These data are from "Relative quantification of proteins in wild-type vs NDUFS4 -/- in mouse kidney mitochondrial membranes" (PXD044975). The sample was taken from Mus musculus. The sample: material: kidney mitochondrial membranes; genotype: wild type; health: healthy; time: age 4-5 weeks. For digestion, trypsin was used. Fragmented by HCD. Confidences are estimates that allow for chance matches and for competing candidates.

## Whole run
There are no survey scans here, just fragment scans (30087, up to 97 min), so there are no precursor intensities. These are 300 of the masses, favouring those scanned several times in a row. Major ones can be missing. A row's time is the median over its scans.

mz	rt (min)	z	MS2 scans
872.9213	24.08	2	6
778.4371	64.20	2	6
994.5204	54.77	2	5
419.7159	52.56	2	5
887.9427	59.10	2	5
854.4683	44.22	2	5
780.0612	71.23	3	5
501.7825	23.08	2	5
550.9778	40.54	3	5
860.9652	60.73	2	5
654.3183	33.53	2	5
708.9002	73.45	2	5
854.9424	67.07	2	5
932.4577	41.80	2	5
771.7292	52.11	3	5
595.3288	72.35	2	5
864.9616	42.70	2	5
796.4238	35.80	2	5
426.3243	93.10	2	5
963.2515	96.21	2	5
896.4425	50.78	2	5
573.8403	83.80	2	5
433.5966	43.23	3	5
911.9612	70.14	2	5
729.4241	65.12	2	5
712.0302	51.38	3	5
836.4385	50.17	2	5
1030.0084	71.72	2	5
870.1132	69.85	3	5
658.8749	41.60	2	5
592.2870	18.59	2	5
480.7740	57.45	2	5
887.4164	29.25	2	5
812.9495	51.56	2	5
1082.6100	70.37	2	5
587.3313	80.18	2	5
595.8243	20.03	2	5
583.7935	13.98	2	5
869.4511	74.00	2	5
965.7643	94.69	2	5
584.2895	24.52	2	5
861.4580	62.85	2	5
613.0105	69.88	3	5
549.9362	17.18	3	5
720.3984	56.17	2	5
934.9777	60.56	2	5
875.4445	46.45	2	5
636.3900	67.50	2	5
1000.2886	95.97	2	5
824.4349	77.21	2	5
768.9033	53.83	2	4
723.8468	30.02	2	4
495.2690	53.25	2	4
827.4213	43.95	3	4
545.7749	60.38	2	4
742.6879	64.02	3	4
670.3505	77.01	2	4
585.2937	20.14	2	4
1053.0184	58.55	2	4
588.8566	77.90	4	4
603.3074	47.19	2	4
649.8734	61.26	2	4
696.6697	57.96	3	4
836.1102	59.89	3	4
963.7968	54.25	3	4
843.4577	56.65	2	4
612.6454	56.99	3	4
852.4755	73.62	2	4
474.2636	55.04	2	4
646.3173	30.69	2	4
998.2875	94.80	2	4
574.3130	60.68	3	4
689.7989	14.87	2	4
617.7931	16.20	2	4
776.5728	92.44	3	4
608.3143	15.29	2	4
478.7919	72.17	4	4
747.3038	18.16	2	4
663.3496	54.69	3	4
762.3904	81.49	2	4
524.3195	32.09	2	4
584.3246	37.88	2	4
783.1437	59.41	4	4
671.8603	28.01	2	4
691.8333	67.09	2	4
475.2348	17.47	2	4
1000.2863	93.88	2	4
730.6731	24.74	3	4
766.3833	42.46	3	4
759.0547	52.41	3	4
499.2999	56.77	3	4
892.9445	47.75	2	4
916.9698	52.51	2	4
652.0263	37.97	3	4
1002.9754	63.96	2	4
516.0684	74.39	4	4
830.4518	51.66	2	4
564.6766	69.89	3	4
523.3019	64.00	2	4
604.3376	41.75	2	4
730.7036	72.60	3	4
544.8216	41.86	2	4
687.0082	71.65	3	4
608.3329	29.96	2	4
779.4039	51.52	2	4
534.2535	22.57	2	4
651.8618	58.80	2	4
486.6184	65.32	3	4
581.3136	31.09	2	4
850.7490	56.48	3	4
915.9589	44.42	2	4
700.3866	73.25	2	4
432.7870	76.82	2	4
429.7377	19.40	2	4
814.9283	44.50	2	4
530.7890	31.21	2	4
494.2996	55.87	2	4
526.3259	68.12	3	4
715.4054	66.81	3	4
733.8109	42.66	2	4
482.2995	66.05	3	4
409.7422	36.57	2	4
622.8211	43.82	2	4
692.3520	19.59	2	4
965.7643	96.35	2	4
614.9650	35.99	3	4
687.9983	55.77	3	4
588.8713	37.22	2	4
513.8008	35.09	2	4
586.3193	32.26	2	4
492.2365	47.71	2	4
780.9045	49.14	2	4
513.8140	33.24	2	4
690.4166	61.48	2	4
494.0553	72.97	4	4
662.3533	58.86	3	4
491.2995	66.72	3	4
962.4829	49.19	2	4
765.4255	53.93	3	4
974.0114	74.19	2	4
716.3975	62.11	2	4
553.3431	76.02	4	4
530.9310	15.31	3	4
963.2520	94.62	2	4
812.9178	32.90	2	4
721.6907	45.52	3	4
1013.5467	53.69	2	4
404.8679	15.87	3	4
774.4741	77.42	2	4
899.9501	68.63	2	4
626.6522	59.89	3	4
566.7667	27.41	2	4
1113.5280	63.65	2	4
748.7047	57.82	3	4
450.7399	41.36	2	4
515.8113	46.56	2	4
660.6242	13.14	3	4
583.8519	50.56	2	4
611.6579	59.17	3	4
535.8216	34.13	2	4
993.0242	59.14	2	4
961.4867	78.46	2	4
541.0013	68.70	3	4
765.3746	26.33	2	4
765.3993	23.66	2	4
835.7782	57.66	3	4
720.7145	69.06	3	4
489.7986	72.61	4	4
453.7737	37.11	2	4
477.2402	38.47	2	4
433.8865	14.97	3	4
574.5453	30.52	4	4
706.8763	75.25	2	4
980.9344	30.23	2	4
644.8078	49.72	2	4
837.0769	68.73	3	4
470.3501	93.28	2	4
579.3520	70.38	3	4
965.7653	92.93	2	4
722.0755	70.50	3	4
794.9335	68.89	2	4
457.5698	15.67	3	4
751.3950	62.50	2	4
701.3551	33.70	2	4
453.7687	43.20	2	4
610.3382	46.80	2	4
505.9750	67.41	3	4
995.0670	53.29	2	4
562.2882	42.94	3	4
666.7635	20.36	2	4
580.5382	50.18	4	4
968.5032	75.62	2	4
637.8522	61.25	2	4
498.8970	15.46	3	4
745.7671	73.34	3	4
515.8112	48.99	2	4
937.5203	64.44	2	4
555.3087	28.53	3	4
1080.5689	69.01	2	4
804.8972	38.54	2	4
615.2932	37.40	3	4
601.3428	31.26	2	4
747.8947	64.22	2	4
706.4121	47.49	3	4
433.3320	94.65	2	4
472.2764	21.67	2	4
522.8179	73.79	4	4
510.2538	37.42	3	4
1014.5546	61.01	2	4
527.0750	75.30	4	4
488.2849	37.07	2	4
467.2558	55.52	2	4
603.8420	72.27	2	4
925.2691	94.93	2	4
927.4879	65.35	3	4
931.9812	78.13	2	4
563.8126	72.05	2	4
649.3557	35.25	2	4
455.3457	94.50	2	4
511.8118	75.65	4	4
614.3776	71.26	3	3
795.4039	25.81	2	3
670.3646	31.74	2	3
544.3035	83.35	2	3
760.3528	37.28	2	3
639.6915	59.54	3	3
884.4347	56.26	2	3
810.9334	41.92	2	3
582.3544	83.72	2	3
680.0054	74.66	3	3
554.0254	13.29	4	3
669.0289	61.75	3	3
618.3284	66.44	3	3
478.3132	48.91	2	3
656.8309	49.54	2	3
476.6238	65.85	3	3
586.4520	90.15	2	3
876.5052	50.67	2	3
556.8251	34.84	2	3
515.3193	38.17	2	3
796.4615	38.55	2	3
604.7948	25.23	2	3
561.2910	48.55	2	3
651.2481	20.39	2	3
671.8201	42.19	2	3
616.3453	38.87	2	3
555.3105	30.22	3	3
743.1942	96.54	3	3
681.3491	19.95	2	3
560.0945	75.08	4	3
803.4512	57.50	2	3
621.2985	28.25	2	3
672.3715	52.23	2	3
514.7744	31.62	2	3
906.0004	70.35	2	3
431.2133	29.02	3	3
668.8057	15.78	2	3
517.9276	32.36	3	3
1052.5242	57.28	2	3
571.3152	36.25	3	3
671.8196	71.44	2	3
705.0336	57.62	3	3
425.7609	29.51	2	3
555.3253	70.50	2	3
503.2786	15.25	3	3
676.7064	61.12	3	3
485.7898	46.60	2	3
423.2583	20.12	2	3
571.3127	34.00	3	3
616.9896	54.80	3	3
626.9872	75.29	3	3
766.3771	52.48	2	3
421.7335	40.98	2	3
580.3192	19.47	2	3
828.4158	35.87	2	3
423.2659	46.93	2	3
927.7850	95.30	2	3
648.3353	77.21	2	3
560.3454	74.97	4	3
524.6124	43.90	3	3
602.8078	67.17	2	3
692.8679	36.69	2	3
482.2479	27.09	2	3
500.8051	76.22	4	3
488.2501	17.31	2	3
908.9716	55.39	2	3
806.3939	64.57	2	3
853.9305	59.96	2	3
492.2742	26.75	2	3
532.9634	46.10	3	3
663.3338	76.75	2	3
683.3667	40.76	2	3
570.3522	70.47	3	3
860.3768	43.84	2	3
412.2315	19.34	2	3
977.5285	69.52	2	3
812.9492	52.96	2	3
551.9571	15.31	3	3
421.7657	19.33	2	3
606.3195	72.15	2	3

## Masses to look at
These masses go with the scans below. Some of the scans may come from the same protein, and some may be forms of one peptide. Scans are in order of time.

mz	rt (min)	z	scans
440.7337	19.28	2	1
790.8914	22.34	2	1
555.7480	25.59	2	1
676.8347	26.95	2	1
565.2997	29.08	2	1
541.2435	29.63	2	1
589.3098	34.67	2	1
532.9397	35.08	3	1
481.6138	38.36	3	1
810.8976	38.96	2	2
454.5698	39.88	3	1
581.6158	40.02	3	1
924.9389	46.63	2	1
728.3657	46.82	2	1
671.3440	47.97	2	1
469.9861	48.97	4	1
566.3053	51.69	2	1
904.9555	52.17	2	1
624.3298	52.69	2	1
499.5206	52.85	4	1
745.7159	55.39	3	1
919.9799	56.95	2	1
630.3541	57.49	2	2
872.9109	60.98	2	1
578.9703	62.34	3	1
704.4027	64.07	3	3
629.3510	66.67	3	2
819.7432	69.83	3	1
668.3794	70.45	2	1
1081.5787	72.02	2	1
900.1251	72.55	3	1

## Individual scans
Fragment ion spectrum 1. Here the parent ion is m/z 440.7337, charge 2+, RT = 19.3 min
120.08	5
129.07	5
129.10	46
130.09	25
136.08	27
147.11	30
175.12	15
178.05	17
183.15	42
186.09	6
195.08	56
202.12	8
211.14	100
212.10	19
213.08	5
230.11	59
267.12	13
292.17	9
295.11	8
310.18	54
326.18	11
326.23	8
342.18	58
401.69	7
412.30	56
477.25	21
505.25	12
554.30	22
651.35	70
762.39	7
Matches:
* TQPLMYK - fairly high
Source protein: 2-oxoglutarate dehydrogenase complex component E1 (Ogdh, Q60597)
Assignments:
internal-PL: 211.14
y5: 651.35
b2: 230.11
internal-PLM: 342.18
y2: 310.18
y1-H2O: 129.10
internal-PL-CO: 183.15
y1: 147.11
immonium Y: 136.08
y1-NH3: 130.09
y4: 554.30
b2-H2O: 212.10
internal-MY-CO: 267.12
internal-PLMY: 505.25
y5 2+: 326.18
y2-H2O: 292.17
internal-MY: 295.11
a2: 202.12
y6-NH3: 762.39
b2-NH3: 213.08

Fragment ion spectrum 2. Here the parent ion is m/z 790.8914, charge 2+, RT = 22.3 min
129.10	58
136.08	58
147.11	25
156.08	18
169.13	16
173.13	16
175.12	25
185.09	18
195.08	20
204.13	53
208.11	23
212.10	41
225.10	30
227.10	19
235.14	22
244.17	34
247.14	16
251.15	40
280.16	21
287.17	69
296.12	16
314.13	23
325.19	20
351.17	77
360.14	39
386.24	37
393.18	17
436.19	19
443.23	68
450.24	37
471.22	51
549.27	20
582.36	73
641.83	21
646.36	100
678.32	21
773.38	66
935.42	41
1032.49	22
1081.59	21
Matches:
* NPSHLEAADPVVM(ox)GK - high
Source protein: 2-oxoglutarate dehydrogenase complex component E1 (Ogdh, Q60597)
Assignments:
y6: 646.36
y3: 351.17
y6-CH4SO: 582.36
y3-CH4SO: 287.17
y9-H2O 2+: 443.23
y1-H2O: 129.10
y2: 204.13
b2: 212.10
b9: 935.42
y4: 450.24
y4-CH4SO: 386.24
y1: 147.11
b6: 678.32
y11-CH4SO: 1081.59
y12 2+: 641.83
b2-NH3: 195.08
b5: 549.27
b4: 436.19

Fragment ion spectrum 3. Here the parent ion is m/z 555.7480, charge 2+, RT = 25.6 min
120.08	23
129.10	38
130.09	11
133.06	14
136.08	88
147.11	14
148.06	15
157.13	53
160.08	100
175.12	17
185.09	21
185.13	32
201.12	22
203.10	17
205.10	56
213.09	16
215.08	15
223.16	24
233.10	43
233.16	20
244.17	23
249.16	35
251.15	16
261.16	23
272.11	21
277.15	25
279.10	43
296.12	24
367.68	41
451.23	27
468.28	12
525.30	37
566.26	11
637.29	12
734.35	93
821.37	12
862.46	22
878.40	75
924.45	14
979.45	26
Matches:
* MTGSPADRFE - high
Source protein: Meprin A subunit alpha (Mep1a, P28825)
Assignments:
y6: 734.35
y8: 878.40
a2: 205.10
b2: 233.10
y6 2+: 367.68
y3: 451.23
y9: 979.45
immonium F: 120.08
b3-H2O: 272.11
b2-H2O: 215.08
y1: 148.06
y7: 821.37
y5: 637.29
y4: 566.26

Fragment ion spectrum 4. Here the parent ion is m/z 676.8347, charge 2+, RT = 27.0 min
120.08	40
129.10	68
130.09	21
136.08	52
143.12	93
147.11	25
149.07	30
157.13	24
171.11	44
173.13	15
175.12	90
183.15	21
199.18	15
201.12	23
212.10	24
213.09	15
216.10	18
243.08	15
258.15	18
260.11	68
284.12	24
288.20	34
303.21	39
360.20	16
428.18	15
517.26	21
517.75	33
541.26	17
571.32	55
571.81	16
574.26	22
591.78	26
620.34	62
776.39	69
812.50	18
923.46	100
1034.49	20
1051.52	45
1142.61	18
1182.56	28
Matches:
* GIMQFTNEEKR - high
Source protein: 2-oxoglutarate dehydrogenase complex component E1 (Ogdh, Q60597)
Assignments:
y7: 923.46
a2: 143.12
y1: 175.12
y6: 776.39
internal-MQ: 260.11
y8: 1051.52
b2: 171.11
immonium F: 120.08
y2: 303.21
y8-NH3 2+: 517.75
y9: 1182.56
y9 2+: 591.78
y8-H2O 2+: 517.26
y8-NH3: 1034.49
internal-EK: 258.15
internal-TN: 216.10

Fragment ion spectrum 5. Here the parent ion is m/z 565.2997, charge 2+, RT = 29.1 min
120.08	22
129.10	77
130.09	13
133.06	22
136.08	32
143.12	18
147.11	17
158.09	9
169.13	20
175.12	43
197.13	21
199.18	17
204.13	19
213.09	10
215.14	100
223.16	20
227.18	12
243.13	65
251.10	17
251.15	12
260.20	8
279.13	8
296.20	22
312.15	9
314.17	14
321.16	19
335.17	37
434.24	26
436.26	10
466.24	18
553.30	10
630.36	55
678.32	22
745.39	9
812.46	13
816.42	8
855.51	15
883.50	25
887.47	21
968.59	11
Matches:
* LEAADPVVMGK - high
Source protein: 2-oxoglutarate dehydrogenase complex component E1 (Ogdh, Q60597)
Assignments:
a2: 215.14
y1-H2O: 129.10
b2: 243.13
y6: 630.36
y3: 335.17
y4: 434.24
internal-PVV: 296.20
internal-PV: 197.13
y9: 887.47
internal-PV-CO: 169.13
y2: 204.13
y1: 147.11
b3: 314.17
y1-NH3: 130.09
internal-DP: 213.09
y7: 745.39
internal-DPV: 312.15
y8: 816.42

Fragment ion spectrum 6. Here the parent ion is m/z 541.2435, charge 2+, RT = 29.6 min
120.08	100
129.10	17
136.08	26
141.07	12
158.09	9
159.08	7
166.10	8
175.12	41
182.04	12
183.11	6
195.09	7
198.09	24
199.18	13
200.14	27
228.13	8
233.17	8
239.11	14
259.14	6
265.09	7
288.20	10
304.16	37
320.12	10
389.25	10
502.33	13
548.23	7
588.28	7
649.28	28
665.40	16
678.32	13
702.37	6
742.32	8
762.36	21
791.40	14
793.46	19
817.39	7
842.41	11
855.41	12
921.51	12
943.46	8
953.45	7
Matches:
* DGFLTEDER - high
Source protein: Collectrin (Cltrn, Q9ESG4)
Assignments:
immonium F: 120.08
y1: 175.12
y2: 304.16
y5: 649.28
y6: 762.36
b3: 320.12
y1-NH3: 158.09
y4: 548.23

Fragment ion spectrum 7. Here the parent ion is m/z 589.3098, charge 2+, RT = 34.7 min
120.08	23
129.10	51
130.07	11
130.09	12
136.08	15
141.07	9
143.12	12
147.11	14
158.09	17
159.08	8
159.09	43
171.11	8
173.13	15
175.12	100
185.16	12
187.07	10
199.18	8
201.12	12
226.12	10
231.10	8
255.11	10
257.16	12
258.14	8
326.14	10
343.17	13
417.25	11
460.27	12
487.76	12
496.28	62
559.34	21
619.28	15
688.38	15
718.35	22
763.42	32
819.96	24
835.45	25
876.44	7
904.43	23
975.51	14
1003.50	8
Matches:
* ADRFEVWVR - high
Source protein: Meprin A subunit alpha (Mep1a, P28825)
Assignments:
y1: 175.12
y7 2+: 496.28
immonium W: 159.09
y6: 835.45
immonium F: 120.08
b7: 904.43
b6: 718.35
y4: 559.34
y1-NH3: 158.09
y5: 688.38
b5: 619.28
a8: 975.51
b3: 343.17
y2-NH3: 257.16
y3: 460.27
y7-NH3 2+: 487.76
b3-NH3: 326.14
b2: 187.07
a2: 159.08
b8: 1003.50
a7: 876.44

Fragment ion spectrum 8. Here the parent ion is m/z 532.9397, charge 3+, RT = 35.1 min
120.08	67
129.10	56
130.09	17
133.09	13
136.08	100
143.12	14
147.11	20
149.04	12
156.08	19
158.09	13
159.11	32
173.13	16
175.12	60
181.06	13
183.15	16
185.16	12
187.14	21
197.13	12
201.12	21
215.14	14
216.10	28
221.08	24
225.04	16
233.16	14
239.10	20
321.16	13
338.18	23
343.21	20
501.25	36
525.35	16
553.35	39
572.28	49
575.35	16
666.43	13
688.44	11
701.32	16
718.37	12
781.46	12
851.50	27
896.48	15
Matches:
* SVRPLLDDEAYYR - high
Source protein: Carnitine O-palmitoyltransferase 1, muscle isoform (Cpt1b, Q924X2)
Assignments:
immonium Y: 136.08
y1: 175.12
y4: 572.28
b5: 553.35
y3: 501.25
a2: 159.11
y2: 338.18
b3: 343.21
a5: 525.35
y5: 701.32
b8: 896.48
y1-NH3: 158.09
b6: 666.43
y2-NH3: 321.16
b7: 781.46

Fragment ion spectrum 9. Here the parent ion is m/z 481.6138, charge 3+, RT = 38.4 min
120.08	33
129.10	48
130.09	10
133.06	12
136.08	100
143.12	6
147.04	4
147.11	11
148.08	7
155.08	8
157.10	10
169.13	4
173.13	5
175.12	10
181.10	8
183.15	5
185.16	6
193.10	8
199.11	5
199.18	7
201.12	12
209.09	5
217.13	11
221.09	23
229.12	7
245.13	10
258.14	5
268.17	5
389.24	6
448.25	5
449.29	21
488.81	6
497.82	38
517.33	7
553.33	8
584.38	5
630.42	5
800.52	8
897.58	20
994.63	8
Matches:
* YGVEPPGLIKLEK - high
Source protein: Growth arrest-specific protein 2 (Gas2, P11862)
Assignments:
immonium Y: 136.08
y1-H2O: 129.10
y9 2+: 497.82
b2: 221.09
y8 2+: 449.29
y8: 897.58
internal-VE-CO: 201.12
y1: 147.11
internal-GV: 157.10
y1-NH3: 130.09
y9: 994.63
y7: 800.52
y10-H2O 2+: 553.33
a2: 193.10
internal-PG: 155.08
y4: 517.33
internal-VE: 229.12
y9-H2O 2+: 488.81
y3: 389.24
y5: 630.42
y2-H2O: 258.14
internal-PGL: 268.17

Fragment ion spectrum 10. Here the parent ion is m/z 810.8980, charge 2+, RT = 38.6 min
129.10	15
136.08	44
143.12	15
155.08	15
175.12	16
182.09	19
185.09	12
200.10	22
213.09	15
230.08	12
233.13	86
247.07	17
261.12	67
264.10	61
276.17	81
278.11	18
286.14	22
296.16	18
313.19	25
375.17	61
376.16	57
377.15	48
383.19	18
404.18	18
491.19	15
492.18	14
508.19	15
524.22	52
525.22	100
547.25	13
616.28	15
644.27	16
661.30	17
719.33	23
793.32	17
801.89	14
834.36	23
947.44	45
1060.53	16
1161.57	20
Matches:
* QAIM(ox)TILDQEADTR - high
Source protein: Meprin A subunit alpha (Mep1a, P28825)
Assignments:
y2: 276.17
y8: 947.44
b3: 313.19
y6: 719.33
y7: 834.36
b2: 200.10
y10: 1161.57
b2-H2O: 182.09
b3-NH3: 296.16
y9: 1060.53
y1: 175.12
precursor-H2O 2+: 801.89

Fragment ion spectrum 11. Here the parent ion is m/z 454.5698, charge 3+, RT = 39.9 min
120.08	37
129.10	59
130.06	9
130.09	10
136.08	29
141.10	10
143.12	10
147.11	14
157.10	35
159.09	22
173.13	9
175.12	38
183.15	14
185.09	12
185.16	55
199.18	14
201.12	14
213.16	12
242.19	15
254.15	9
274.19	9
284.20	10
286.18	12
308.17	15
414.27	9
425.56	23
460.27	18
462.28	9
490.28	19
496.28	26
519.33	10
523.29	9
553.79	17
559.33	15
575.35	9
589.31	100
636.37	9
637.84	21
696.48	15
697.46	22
Against scan 7, the neutral mass is about 184.08 Da heavier. Recurring here: scan 7's y1, y3, y4 and y7 2+.
Matches:
* SPADRFEVWVR - high
Source protein: Meprin A subunit alpha (Mep1a, P28825)
Assignments:
y9 2+: 589.31
y1: 175.12
immonium F: 120.08
a2: 157.10
y7 2+: 496.28
y10 3+: 425.56
immonium W: 159.09
y10 2+: 637.84
y3: 460.27
y8 2+: 553.79
y4: 559.33
b2: 185.09
y2: 274.19

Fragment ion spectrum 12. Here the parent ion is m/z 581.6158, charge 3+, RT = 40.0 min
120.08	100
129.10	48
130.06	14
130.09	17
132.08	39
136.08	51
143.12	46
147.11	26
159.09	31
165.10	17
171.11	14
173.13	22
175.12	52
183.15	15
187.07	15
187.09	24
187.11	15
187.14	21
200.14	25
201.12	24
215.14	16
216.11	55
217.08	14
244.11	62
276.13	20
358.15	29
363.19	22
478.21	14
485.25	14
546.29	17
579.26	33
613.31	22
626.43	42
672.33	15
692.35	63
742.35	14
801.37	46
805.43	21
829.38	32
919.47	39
Matches:
* SREELGELSEQFYR - high
Source protein: Lon protease homolog 2, peroxisomal (Lonp2, Q9DBN5)
Assignments:
immonium F: 120.08
y1: 175.12
immonium Y: 136.08
b7: 801.37
y6: 829.38
y4: 613.31
b6: 672.33
y3: 485.25
y5: 742.35

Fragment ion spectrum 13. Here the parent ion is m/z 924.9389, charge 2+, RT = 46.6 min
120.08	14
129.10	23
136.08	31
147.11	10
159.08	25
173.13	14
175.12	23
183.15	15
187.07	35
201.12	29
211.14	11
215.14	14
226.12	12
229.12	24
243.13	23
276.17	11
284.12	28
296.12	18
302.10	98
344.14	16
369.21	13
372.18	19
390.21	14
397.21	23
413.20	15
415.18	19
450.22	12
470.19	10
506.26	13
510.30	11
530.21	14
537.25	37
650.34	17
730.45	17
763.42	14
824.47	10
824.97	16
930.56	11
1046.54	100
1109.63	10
Matches:
* DADLDSSVPADIISSTDK - high
Source protein: 2-oxoglutarate dehydrogenase complex component E1 (Ogdh, Q60597)
Assignments:
y10: 1046.54
b3: 302.10
y5: 537.25
b2: 187.07
internal-IS: 201.12
internal-PAD: 284.12
a2: 159.08
internal-DL: 229.12
internal-PADI: 397.21
y1-H2O: 129.10
b4: 415.18
y6: 650.34
internal-DLD: 344.14
b5: 530.21
y7: 763.42
internal-IS-CO: 173.13
y4: 450.22
y1: 147.11

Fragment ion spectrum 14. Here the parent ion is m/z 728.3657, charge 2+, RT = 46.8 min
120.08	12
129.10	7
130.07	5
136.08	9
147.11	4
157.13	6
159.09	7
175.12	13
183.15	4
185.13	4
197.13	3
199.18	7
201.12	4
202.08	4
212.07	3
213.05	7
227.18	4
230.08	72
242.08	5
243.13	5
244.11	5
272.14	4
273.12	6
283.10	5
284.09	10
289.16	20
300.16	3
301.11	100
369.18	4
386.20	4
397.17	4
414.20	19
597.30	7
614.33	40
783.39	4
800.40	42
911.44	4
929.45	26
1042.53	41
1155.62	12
Matches:
* NDAILEWPVENR - high
Source protein: Meprin A subunit alpha (Mep1a, P28825)
Assignments:
b3: 301.11
b2: 230.08
y6: 800.40
y8: 1042.53
y5: 614.33
y7: 929.45
y2: 289.16
b4: 414.20
y1: 175.12
y9: 1155.62
b3-NH3: 284.09
internal-IL-CO: 199.18
b2-NH3: 213.05
immonium W: 159.09
y5-NH3: 597.30
internal-AI-CO: 157.13
a3: 273.12
b3-H2O: 283.10
internal-LE: 243.13
a2: 202.08
a4: 386.20
b4-NH3: 397.17
y7-H2O: 911.44
internal-IL: 227.18
internal-AI: 185.13
y6-NH3: 783.39
y2-NH3: 272.14
b2-H2O: 212.07
internal-DAI: 300.16
internal-PV: 197.13

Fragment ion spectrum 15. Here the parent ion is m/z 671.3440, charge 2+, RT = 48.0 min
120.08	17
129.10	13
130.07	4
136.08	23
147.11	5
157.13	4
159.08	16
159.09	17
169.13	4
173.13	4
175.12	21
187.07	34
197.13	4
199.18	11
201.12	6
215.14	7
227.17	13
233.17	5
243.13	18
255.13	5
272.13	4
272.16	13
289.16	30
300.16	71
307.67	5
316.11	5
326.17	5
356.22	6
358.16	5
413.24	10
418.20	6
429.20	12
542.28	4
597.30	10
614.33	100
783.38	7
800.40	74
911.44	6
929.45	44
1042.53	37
Relative to scan 14, this peptide measures about 114.04 Da lighter. Shared peaks include scan 14's y1, y2, y5, y6, y7 and y8. Shifted by that mass: scan 14's b3 to 187.07 (b2 here), b4 to 300.16 (b3 here).
Matches:
* DAILEWPVENR - high
Source protein: Meprin A subunit alpha (Mep1a, P28825)
Assignments:
y5: 614.33
y6: 800.40
b3: 300.16
y7: 929.45
y8: 1042.53
b2: 187.07
y2: 289.16
y1: 175.12
internal-LE: 243.13
immonium W: 159.09
a2: 159.08
internal-IL: 227.17
a3: 272.16
internal-IL-CO: 199.18
y5-NH3: 597.30
b4: 413.24
internal-LE-CO: 215.14
y6-NH3: 783.38
internal-ILE: 356.22
y7-H2O: 911.44
y3: 418.20
y5 2+: 307.67
internal-PVE: 326.17
internal-PV: 197.13
b5: 542.28
y2-NH3: 272.13
internal-PV-CO: 169.13

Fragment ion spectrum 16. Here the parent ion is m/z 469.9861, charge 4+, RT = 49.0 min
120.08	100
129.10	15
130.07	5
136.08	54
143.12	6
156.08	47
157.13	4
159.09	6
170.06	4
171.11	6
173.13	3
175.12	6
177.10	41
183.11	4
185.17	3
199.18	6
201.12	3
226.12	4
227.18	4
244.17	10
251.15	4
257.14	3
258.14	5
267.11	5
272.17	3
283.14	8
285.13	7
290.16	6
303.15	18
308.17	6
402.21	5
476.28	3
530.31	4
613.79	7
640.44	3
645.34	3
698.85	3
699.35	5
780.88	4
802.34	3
Matches:
* LGFYGLHESDLDKVFH - high
Source protein: 2-oxoglutarate dehydrogenase complex component E1 (Ogdh, Q60597)
Assignments:
immonium F: 120.08
immonium Y: 136.08
y1: 156.08
y2: 303.15
y10 2+: 613.79
y2-H2O: 285.13
a2: 143.12
b2: 171.11
internal-GLH: 308.17
internal-HE: 267.11
y3: 402.21
y12 2+ 13C: 699.35
internal-LH: 251.15
y4: 530.31
y12 2+: 698.85
y4-NH3 2+: 257.14
y5: 645.34

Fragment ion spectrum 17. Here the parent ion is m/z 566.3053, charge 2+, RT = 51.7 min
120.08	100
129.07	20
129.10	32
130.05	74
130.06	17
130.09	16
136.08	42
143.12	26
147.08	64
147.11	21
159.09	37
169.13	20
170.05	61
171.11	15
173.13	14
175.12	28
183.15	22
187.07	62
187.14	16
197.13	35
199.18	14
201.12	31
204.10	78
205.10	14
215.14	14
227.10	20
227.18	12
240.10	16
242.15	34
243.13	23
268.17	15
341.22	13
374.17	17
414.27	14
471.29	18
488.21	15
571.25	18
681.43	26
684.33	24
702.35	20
Matches:
* IPEFNTIIGQ - medium
Source protein: Meprin A subunit alpha (Mep1a, P28825), if the peptide is right
Assignments:
immonium F: 120.08
y2: 204.10
y1-NH3: 130.05
y1: 147.08
y2-NH3: 187.07
b6-H2O: 684.33
a2: 183.15
b6: 702.35
y1-H2O: 129.07
internal-PEF: 374.17
internal-PEFN: 488.21

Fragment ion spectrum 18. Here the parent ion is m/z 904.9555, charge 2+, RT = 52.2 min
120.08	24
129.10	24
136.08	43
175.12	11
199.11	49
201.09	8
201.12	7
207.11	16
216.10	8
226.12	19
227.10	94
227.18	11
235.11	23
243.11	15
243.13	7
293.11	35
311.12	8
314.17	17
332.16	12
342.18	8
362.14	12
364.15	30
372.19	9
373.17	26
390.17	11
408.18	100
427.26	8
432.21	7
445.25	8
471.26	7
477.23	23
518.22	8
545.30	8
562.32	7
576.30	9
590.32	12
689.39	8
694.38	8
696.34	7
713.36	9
Matches:
* YAELLVSQGVVNQPEY - fairly high
Source protein: 2-oxoglutarate dehydrogenase complex component E1 (Ogdh, Q60597)
Assignments:
y3: 408.18
internal-PE: 227.10
internal-PE-CO: 199.11
immonium Y: 136.08
y2-H2O: 293.11
b3: 364.15
b4: 477.23
b2: 235.11
internal-QP: 226.12
internal-AEL: 314.17
a2: 207.11
internal-NQ: 243.11
b5: 590.32
internal-LL: 227.18
y3-H2O: 390.17
internal-VSQG: 372.19
y4-H2O: 518.22
internal-AE: 201.09
internal-AELL: 427.26
y2: 311.12
internal-SQ: 216.10
internal-VNQ: 342.18
b6: 689.39
internal-EL: 243.13
a5: 562.32

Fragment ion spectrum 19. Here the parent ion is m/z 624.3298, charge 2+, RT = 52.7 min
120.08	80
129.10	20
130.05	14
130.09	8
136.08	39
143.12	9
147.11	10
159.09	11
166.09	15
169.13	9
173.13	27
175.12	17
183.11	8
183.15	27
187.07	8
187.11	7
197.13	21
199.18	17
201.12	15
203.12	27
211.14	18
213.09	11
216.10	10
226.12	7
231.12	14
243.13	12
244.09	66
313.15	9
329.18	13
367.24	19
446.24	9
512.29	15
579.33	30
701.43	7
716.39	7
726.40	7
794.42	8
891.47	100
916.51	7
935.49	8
Matches:
* GGELPLRPDFF - fairly high
Source protein: Type-1 angiotensin II receptor-associated protein (Agtrap, Q9WVK0)
Assignments:
y7: 891.47
immonium F: 120.08
b3: 244.09
internal-PLRPD: 579.33
internal-PLR: 367.24
y1: 166.09
a3: 216.10
y2: 313.15
y7 2+: 446.24
b9: 935.49
y6: 794.42
internal-PLRPDF: 726.40

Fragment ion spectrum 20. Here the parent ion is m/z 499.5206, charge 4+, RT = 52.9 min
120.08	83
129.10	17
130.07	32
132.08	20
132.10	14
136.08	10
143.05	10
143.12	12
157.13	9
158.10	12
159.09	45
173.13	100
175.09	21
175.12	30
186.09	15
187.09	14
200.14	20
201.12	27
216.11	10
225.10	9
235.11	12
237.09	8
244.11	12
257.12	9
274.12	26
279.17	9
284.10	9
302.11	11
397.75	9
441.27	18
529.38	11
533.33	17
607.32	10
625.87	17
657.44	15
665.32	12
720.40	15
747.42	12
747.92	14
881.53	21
Matches:
* SLDWGWGQAISHQLLKR - high
Source protein: Meprin A subunit alpha (Mep1a, P28825)
Assignments:
a2: 173.13
immonium W: 159.09
y1: 175.12
b2: 201.12
internal-DW-CO: 274.12
y7: 881.53
y3-NH3 2+: 200.14
y7 2+: 441.27
y11 2+: 625.87
y9 2+: 533.33
y5: 657.44
internal-GQ: 186.09
y13 2+ 13C: 747.92
y13 2+: 747.42
internal-WG: 244.11
y4: 529.38
internal-DW: 302.11
internal-WG-CO: 216.11
y6 2+: 397.75
internal-SH: 225.10
internal-GQA: 257.12

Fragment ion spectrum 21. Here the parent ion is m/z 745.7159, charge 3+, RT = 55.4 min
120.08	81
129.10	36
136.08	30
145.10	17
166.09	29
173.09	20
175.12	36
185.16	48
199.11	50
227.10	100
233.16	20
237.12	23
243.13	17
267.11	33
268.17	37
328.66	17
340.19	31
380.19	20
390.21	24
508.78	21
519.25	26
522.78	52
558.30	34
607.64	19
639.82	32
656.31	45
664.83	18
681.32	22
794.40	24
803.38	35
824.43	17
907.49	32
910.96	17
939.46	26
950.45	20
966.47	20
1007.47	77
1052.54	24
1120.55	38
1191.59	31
Matches:
* ATIEHEILHALGFFHEQSR - high
Source protein: Meprin A subunit alpha (Mep1a, P28825)
Assignments:
immonium F: 120.08
y8: 1007.47
b9 2+: 522.78
y5: 656.31
y9: 1120.55
b3-H2O: 268.17
y1: 175.12
y6: 803.38
b10 2+: 558.30
internal-EH: 267.11
b8: 907.49
y10: 1191.59
y3: 390.21
b7: 794.40
b6: 681.32
b2: 173.09
y7: 950.45
internal-IEH: 380.19
y16-H2O 2+: 966.47
y11 2+: 664.83
y5 2+: 328.66
a2: 145.10
y15 2+: 910.96
internal-IE: 243.13

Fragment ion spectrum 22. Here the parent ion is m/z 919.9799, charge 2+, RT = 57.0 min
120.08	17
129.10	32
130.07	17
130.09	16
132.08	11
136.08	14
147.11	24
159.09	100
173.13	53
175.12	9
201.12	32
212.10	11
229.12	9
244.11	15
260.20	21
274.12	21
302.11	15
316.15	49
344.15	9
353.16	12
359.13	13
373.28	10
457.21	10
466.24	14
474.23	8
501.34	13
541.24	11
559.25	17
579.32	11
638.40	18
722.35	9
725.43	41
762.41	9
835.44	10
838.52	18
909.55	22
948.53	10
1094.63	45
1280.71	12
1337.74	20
Compared with scan 20, this peptide measures about 156.11 Da lighter. Shared peaks include scan 20's b2. Moved by the same mass: that scan's y4 to 373.28 (y3 here), y5 to 501.34 (y4 here), y7 to 725.43 (y6 here).
Matches:
* SLDWGWGQAISHQLLK - high
Source protein: Meprin A subunit alpha (Mep1a, P28825)
Assignments:
immonium W: 159.09
a2: 173.13
b3: 316.15
y10: 1094.63
y6: 725.43
y1-H2O: 129.10
b2: 201.12
y1: 147.11
y8: 909.55
y2: 260.20
internal-DW-CO: 274.12
y12: 1337.74
y7: 838.52
y5: 638.40
b5: 559.25
y1-NH3: 130.09
internal-DW: 302.11
internal-WG: 244.11
internal-ISHQ: 466.24
internal-DWG: 359.13
y4: 501.34
internal-SHQ: 353.16
y11: 1280.71
b5-H2O: 541.24
y3: 373.28
y13 2+: 762.41
internal-LD: 229.12

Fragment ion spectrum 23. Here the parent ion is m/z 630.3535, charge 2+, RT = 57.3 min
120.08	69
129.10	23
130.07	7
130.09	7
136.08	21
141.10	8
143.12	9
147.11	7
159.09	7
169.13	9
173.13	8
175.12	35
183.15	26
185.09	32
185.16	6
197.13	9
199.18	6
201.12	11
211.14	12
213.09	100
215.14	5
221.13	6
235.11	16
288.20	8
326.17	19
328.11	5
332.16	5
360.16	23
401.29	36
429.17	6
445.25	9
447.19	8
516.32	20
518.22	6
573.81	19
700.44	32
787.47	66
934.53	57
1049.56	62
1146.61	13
Matches:
* LPDFSAIDLIR - high
Source protein: Meprin A subunit alpha (Mep1a, P28825)
Assignments:
internal-PD: 213.09
immonium F: 120.08
y7: 787.47
y9: 1049.56
y8: 934.53
y3: 401.29
y1: 175.12
internal-PD-CO: 185.09
y6: 700.44
a2: 183.15
internal-PDF: 360.16
y4: 516.32
b3: 326.17
y10 2+: 573.81
internal-FS: 235.11
y10: 1146.61
b2: 211.14
y2: 288.20
internal-PDFS: 447.19
internal-PDFSA: 518.22

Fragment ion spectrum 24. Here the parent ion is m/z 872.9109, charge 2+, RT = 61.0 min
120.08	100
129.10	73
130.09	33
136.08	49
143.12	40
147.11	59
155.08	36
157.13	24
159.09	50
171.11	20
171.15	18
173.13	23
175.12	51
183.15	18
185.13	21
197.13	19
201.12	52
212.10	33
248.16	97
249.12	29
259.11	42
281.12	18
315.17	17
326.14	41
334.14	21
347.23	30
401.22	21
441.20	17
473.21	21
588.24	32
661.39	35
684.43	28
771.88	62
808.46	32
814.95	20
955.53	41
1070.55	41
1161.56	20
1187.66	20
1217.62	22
Matches:
* DSPGGNFDFFSNLVTK - high
Source protein: Epimerase family protein SDR39U1 (Sdr39u1, Q5M8N4)
Assignments:
immonium F: 120.08
y2: 248.16
y1-H2O: 129.10
y14 2+: 771.88
y1: 147.11
y9: 1070.55
y8: 955.53
y6: 661.39
internal-PGG: 212.10
y1-NH3: 130.09
internal-PGGNFD: 588.24
y7: 808.46
y3: 347.23
y10: 1217.62
internal-PGGNF: 473.21
internal-SNL: 315.17

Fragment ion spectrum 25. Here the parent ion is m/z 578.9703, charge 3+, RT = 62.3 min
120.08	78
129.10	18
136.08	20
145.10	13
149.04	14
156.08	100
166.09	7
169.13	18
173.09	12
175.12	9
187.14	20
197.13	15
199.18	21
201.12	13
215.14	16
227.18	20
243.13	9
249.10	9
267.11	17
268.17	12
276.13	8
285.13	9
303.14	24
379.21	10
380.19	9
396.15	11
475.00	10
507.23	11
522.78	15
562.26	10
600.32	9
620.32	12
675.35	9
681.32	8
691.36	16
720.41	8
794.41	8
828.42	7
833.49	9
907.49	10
Against scan 21, the neutral mass is about 500.24 Da lighter. The peaks in common include that scan's b2, b6, b7, b8 and b9 2+. Moved by the same mass: scan 21's y5 to 156.08 (y1 here), y6 to 303.14 (y2 here), y8 to 507.23 (y4 here), y9 to 620.32 (y5 here), y10 to 691.36 (y6 here).
Matches:
* ATIEHEILHALGFFH - high
Source protein: Meprin A subunit alpha (Mep1a, P28825)
Assignments:
y1: 156.08
immonium F: 120.08
y2: 303.14
internal-IL-CO: 199.18
internal-TI-CO: 187.14
internal-IL: 227.18
internal-EH: 267.11
internal-TI: 215.14
y6: 691.36
internal-TI-H2O: 197.13
b9 2+: 522.78
a2: 145.10
b3-H2O: 268.17
b2: 173.09
y5: 620.32
y4: 507.23
internal-EHE: 396.15
b8: 907.49
internal-IE: 243.13
internal-EH-H2O: 249.10
y2-H2O: 285.13
internal-IEH: 380.19
b6: 681.32
b7: 794.41
y7: 828.42

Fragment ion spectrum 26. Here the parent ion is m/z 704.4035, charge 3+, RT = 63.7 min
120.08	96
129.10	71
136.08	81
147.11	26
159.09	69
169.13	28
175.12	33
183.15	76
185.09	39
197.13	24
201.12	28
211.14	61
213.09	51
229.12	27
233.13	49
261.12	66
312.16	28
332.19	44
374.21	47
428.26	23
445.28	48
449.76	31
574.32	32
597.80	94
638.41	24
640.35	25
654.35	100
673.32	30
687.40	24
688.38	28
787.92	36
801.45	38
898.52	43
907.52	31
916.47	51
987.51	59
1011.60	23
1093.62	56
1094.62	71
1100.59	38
Matches:
* WKLPIPYILADNLELNAK - high
Source protein: Meprin A subunit alpha (Mep1a, P28825)
Assignments:
immonium Y: 136.08
y1-H2O: 129.10
immonium W: 159.09
y9: 987.51
y8: 916.47
y4: 445.28
internal-IPY: 374.21
y3: 332.19
b7: 898.52
y7: 801.45
y10: 1100.59
y5: 574.32
b7 2+: 449.76
y2-NH3: 201.12
y1: 147.11
b5: 638.41
y6: 687.40
b3: 428.26
b8: 1011.60

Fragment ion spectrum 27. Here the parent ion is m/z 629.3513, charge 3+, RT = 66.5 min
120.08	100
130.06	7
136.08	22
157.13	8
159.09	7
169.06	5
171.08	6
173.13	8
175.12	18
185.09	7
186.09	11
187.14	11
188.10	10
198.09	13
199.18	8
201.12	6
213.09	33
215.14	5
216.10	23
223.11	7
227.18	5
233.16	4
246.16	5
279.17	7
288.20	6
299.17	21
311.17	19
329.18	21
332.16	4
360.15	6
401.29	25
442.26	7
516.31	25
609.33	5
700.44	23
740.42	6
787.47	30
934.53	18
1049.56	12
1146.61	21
Against scan 23, this peptide measures about 626.34 Da heavier. The peaks in common include that scan's y2, y3, y4, y6, y7, y8, y9 and y10.
Matches:
* NTIIGQLPDFSAIDLIR - high
Source protein: Meprin A subunit alpha (Mep1a, P28825)
Assignments:
immonium F: 120.08
internal-PD: 213.09
y7: 787.47
y3: 401.29
y4: 516.31
y6: 700.44
b2: 216.10
internal-IGQ: 299.17
y10: 1146.61
b3: 329.18
b3-H2O: 311.17
y1: 175.12
y8: 934.53
b2-H2O: 198.09
y9: 1049.56
internal-GQ: 186.09
internal-TI-CO: 187.14
a2: 188.10
internal-II-CO: 199.18
internal-PD-CO: 185.09
b4: 442.26
internal-PDF: 360.15
y2: 288.20
b7: 740.42
b6-H2O: 609.33
internal-II: 227.18
internal-TI: 215.14

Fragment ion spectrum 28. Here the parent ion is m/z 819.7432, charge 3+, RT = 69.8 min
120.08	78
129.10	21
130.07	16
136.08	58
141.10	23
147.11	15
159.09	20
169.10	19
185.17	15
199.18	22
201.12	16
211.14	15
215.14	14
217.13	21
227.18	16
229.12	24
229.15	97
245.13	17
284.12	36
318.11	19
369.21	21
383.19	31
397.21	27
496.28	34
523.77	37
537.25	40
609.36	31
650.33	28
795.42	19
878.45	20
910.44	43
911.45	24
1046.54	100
Relative to scan 13, this peptide measures about 608.34 Da heavier. Recurring here: that scan's y1, y5, y6 and y10. Moved by the same mass: scan 13's b2 to 795.42 (b8 here), b3 to 910.44 (b9 here).
Matches:
* DPLGILDADLDSSVPADIISSTDK - fairly high
Source protein: 2-oxoglutarate dehydrogenase complex component E1 (Ogdh, Q60597)
Assignments:
y10: 1046.54
b9: 910.44
y5: 537.25
y10 2+: 523.77
internal-PAD: 284.12
b5: 496.28
b6: 609.36
b4: 383.19
y6: 650.33
internal-PADI: 397.21
y1-H2O: 129.10
y8: 878.45
b8: 795.42
y1: 147.11

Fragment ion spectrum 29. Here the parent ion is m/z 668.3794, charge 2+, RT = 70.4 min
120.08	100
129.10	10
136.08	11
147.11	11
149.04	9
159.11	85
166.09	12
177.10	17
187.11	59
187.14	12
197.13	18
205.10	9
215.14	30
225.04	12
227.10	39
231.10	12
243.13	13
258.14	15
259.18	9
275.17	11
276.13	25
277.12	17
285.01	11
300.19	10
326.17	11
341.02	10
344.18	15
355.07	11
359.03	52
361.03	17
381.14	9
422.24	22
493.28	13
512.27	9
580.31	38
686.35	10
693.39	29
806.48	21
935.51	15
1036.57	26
Matches:
* SVITEILSAFQK - high
Source protein: Acetyl-coenzyme A synthetase 2-like, mitochondrial (Acss1, Q99NB1)
Assignments:
immonium F: 120.08
a2: 159.11
b2: 187.11
y5: 580.31
internal-IT: 215.14
y6: 693.39
y9: 1036.57
internal-FQ: 276.13
y3: 422.24
y7: 806.48
internal-IT-H2O: 197.13
y8: 935.51
y2-NH3: 258.14
internal-ITE: 344.18
y4: 493.28
internal-EI: 243.13
internal-IT-CO: 187.14
internal-TE: 231.10
y1: 147.11
internal-ITE-H2O: 326.17
y2: 275.17
b3: 300.19
y1-H2O: 129.10
b5-H2O: 512.27

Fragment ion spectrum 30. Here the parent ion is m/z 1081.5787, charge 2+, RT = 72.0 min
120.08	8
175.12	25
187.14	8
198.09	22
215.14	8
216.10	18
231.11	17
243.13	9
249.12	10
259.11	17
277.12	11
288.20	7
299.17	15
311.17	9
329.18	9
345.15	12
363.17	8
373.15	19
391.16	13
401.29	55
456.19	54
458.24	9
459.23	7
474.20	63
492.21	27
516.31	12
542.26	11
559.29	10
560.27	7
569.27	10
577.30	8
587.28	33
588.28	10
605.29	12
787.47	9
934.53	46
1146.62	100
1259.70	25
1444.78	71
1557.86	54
Relative to scan 27, the neutral mass is about 276.11 Da heavier. Recurring here: that scan's y1, y2, y3, y4, y7, y8 and y10. Moved by the same mass: scan 27's b2 to 492.21 (b4 here), b3 to 605.29 (b5 here).
Matches:
* EFNTIIGQLPDFSAIDLIR - high
Source protein: Meprin A subunit alpha (Mep1a, P28825)
Assignments:
y10: 1146.62
y13: 1444.78
b4-H2O: 474.20
y3: 401.29
y14: 1557.86
y8: 934.53
b5-H2O: 587.28
b4: 492.21
y11: 1259.70
y1: 175.12
internal-NT-H2O: 198.09
b3-H2O: 373.15
internal-NT: 216.10
b2-H2O: 259.11
internal-IGQ: 299.17
b3: 391.16
b5: 605.29
y4: 516.31
b2: 277.12
a2: 249.12
internal-NTI-H2O: 311.17
internal-NTI: 329.18
y7: 787.47
internal-TI-CO: 187.14
a5: 577.30
a3: 363.17
internal-TI: 215.14
immonium F: 120.08
y2: 288.20

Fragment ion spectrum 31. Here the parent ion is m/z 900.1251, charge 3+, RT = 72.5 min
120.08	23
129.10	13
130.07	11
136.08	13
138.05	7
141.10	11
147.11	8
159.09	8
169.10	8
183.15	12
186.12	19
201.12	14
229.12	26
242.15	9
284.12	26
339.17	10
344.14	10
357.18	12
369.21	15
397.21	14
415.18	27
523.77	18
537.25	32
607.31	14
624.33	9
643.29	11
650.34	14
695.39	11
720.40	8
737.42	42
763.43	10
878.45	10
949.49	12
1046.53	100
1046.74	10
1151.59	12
Relative to scan 28, this peptide measures about 241.15 Da heavier. Shared peaks include that scan's y1, y5, y6, y8, y10 and y10 2+. Shifted by that mass: scan 28's b4 to 624.33 (b6 here), b5 to 737.42 (b7 here), b9 to 1151.59 (b11 here).
Matches:
* QLDPLGILDADLDSSVPADIISSTDK - fairly high
Source protein: 2-oxoglutarate dehydrogenase complex component E1 (Ogdh, Q60597)
Assignments:
y10: 1046.53
b7: 737.42
y5: 537.25
internal-LDAD: 415.18
internal-LD: 229.12
internal-PAD: 284.12
y10 2+: 523.77
internal-IS: 201.12
b6-NH3: 607.31
y6: 650.34
internal-PADI: 397.21
y1-H2O: 129.10
y9: 949.49
b3: 357.18
b11: 1151.59
internal-PA-CO: 141.10
b3-H2O: 339.17
y7: 763.43
y8: 878.45
internal-DLD: 344.14
b2: 242.15
b6: 624.33
b7-NH3: 720.40
y1: 147.11
internal-PA: 169.10

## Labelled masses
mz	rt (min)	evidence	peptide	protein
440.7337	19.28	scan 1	TQPLMYK	Ogdh
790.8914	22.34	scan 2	NPSHLEAADPVVM(ox)GK	Ogdh
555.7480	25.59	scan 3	MTGSPADRFE	Mep1a
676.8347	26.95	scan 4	GIMQFTNEEKR	Ogdh
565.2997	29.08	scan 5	LEAADPVVMGK	Ogdh
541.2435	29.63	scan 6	DGFLTEDER	Cltrn
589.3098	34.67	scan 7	ADRFEVWVR	Mep1a
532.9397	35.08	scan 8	SVRPLLDDEAYYR	Cpt1b
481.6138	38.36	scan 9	YGVEPPGLIKLEK	Gas2
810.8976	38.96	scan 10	QAIM(ox)TILDQEADTR	Mep1a
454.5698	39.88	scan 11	SPADRFEVWVR	Mep1a
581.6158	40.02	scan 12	SREELGELSEQFYR	Lonp2
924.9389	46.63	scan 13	DADLDSSVPADIISSTDK	Ogdh
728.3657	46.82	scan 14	NDAILEWPVENR	Mep1a
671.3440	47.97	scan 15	DAILEWPVENR	Mep1a
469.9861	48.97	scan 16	LGFYGLHESDLDKVFH	Ogdh
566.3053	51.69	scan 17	IPEFNTIIGQ (uncertain)	Mep1a, if the peptide is right
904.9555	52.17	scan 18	YAELLVSQGVVNQPEY	Ogdh
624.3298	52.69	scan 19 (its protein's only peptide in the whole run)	GGELPLRPDFF	Agtrap (rests on one peptide)
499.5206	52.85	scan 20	SLDWGWGQAISHQLLKR	Mep1a
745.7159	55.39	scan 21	ATIEHEILHALGFFHEQSR	Mep1a
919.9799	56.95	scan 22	SLDWGWGQAISHQLLK	Mep1a
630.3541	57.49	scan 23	LPDFSAIDLIR	Mep1a
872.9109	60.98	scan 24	DSPGGNFDFFSNLVTK	Sdr39u1
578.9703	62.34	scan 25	ATIEHEILHALGFFH	Mep1a
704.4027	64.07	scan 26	WKLPIPYILADNLELNAK	Mep1a
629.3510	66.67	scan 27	NTIIGQLPDFSAIDLIR	Mep1a
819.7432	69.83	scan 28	DPLGILDADLDSSVPADIISSTDK	Ogdh
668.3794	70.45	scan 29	SVITEILSAFQK	Acss1
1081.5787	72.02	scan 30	EFNTIIGQLPDFSAIDLIR	Mep1a
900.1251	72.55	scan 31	QLDPLGILDADLDSSVPADIISSTDK	Ogdh

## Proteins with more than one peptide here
- Scans 1, 2, 4, 5, 13, 16, 18, 28 and 31: 9 peptides of 2-oxoglutarate dehydrogenase complex component E1 (Ogdh, Q60597). These scans cover residues 146-187, 242-252, 373-387, 522-528 and 540-555 of its 1023 residues.
- Scans 3, 7, 10, 11, 14, 15, 20, 21, 22, 23, 25, 26, 27 and 30: 14 peptides of Meprin A subunit alpha (Mep1a, P28825). These scans cover residues 74-91, 150-168, 233-251, 349-362, 494-519 and 563-579 of its 747 residues. Scan 17 may belong here too.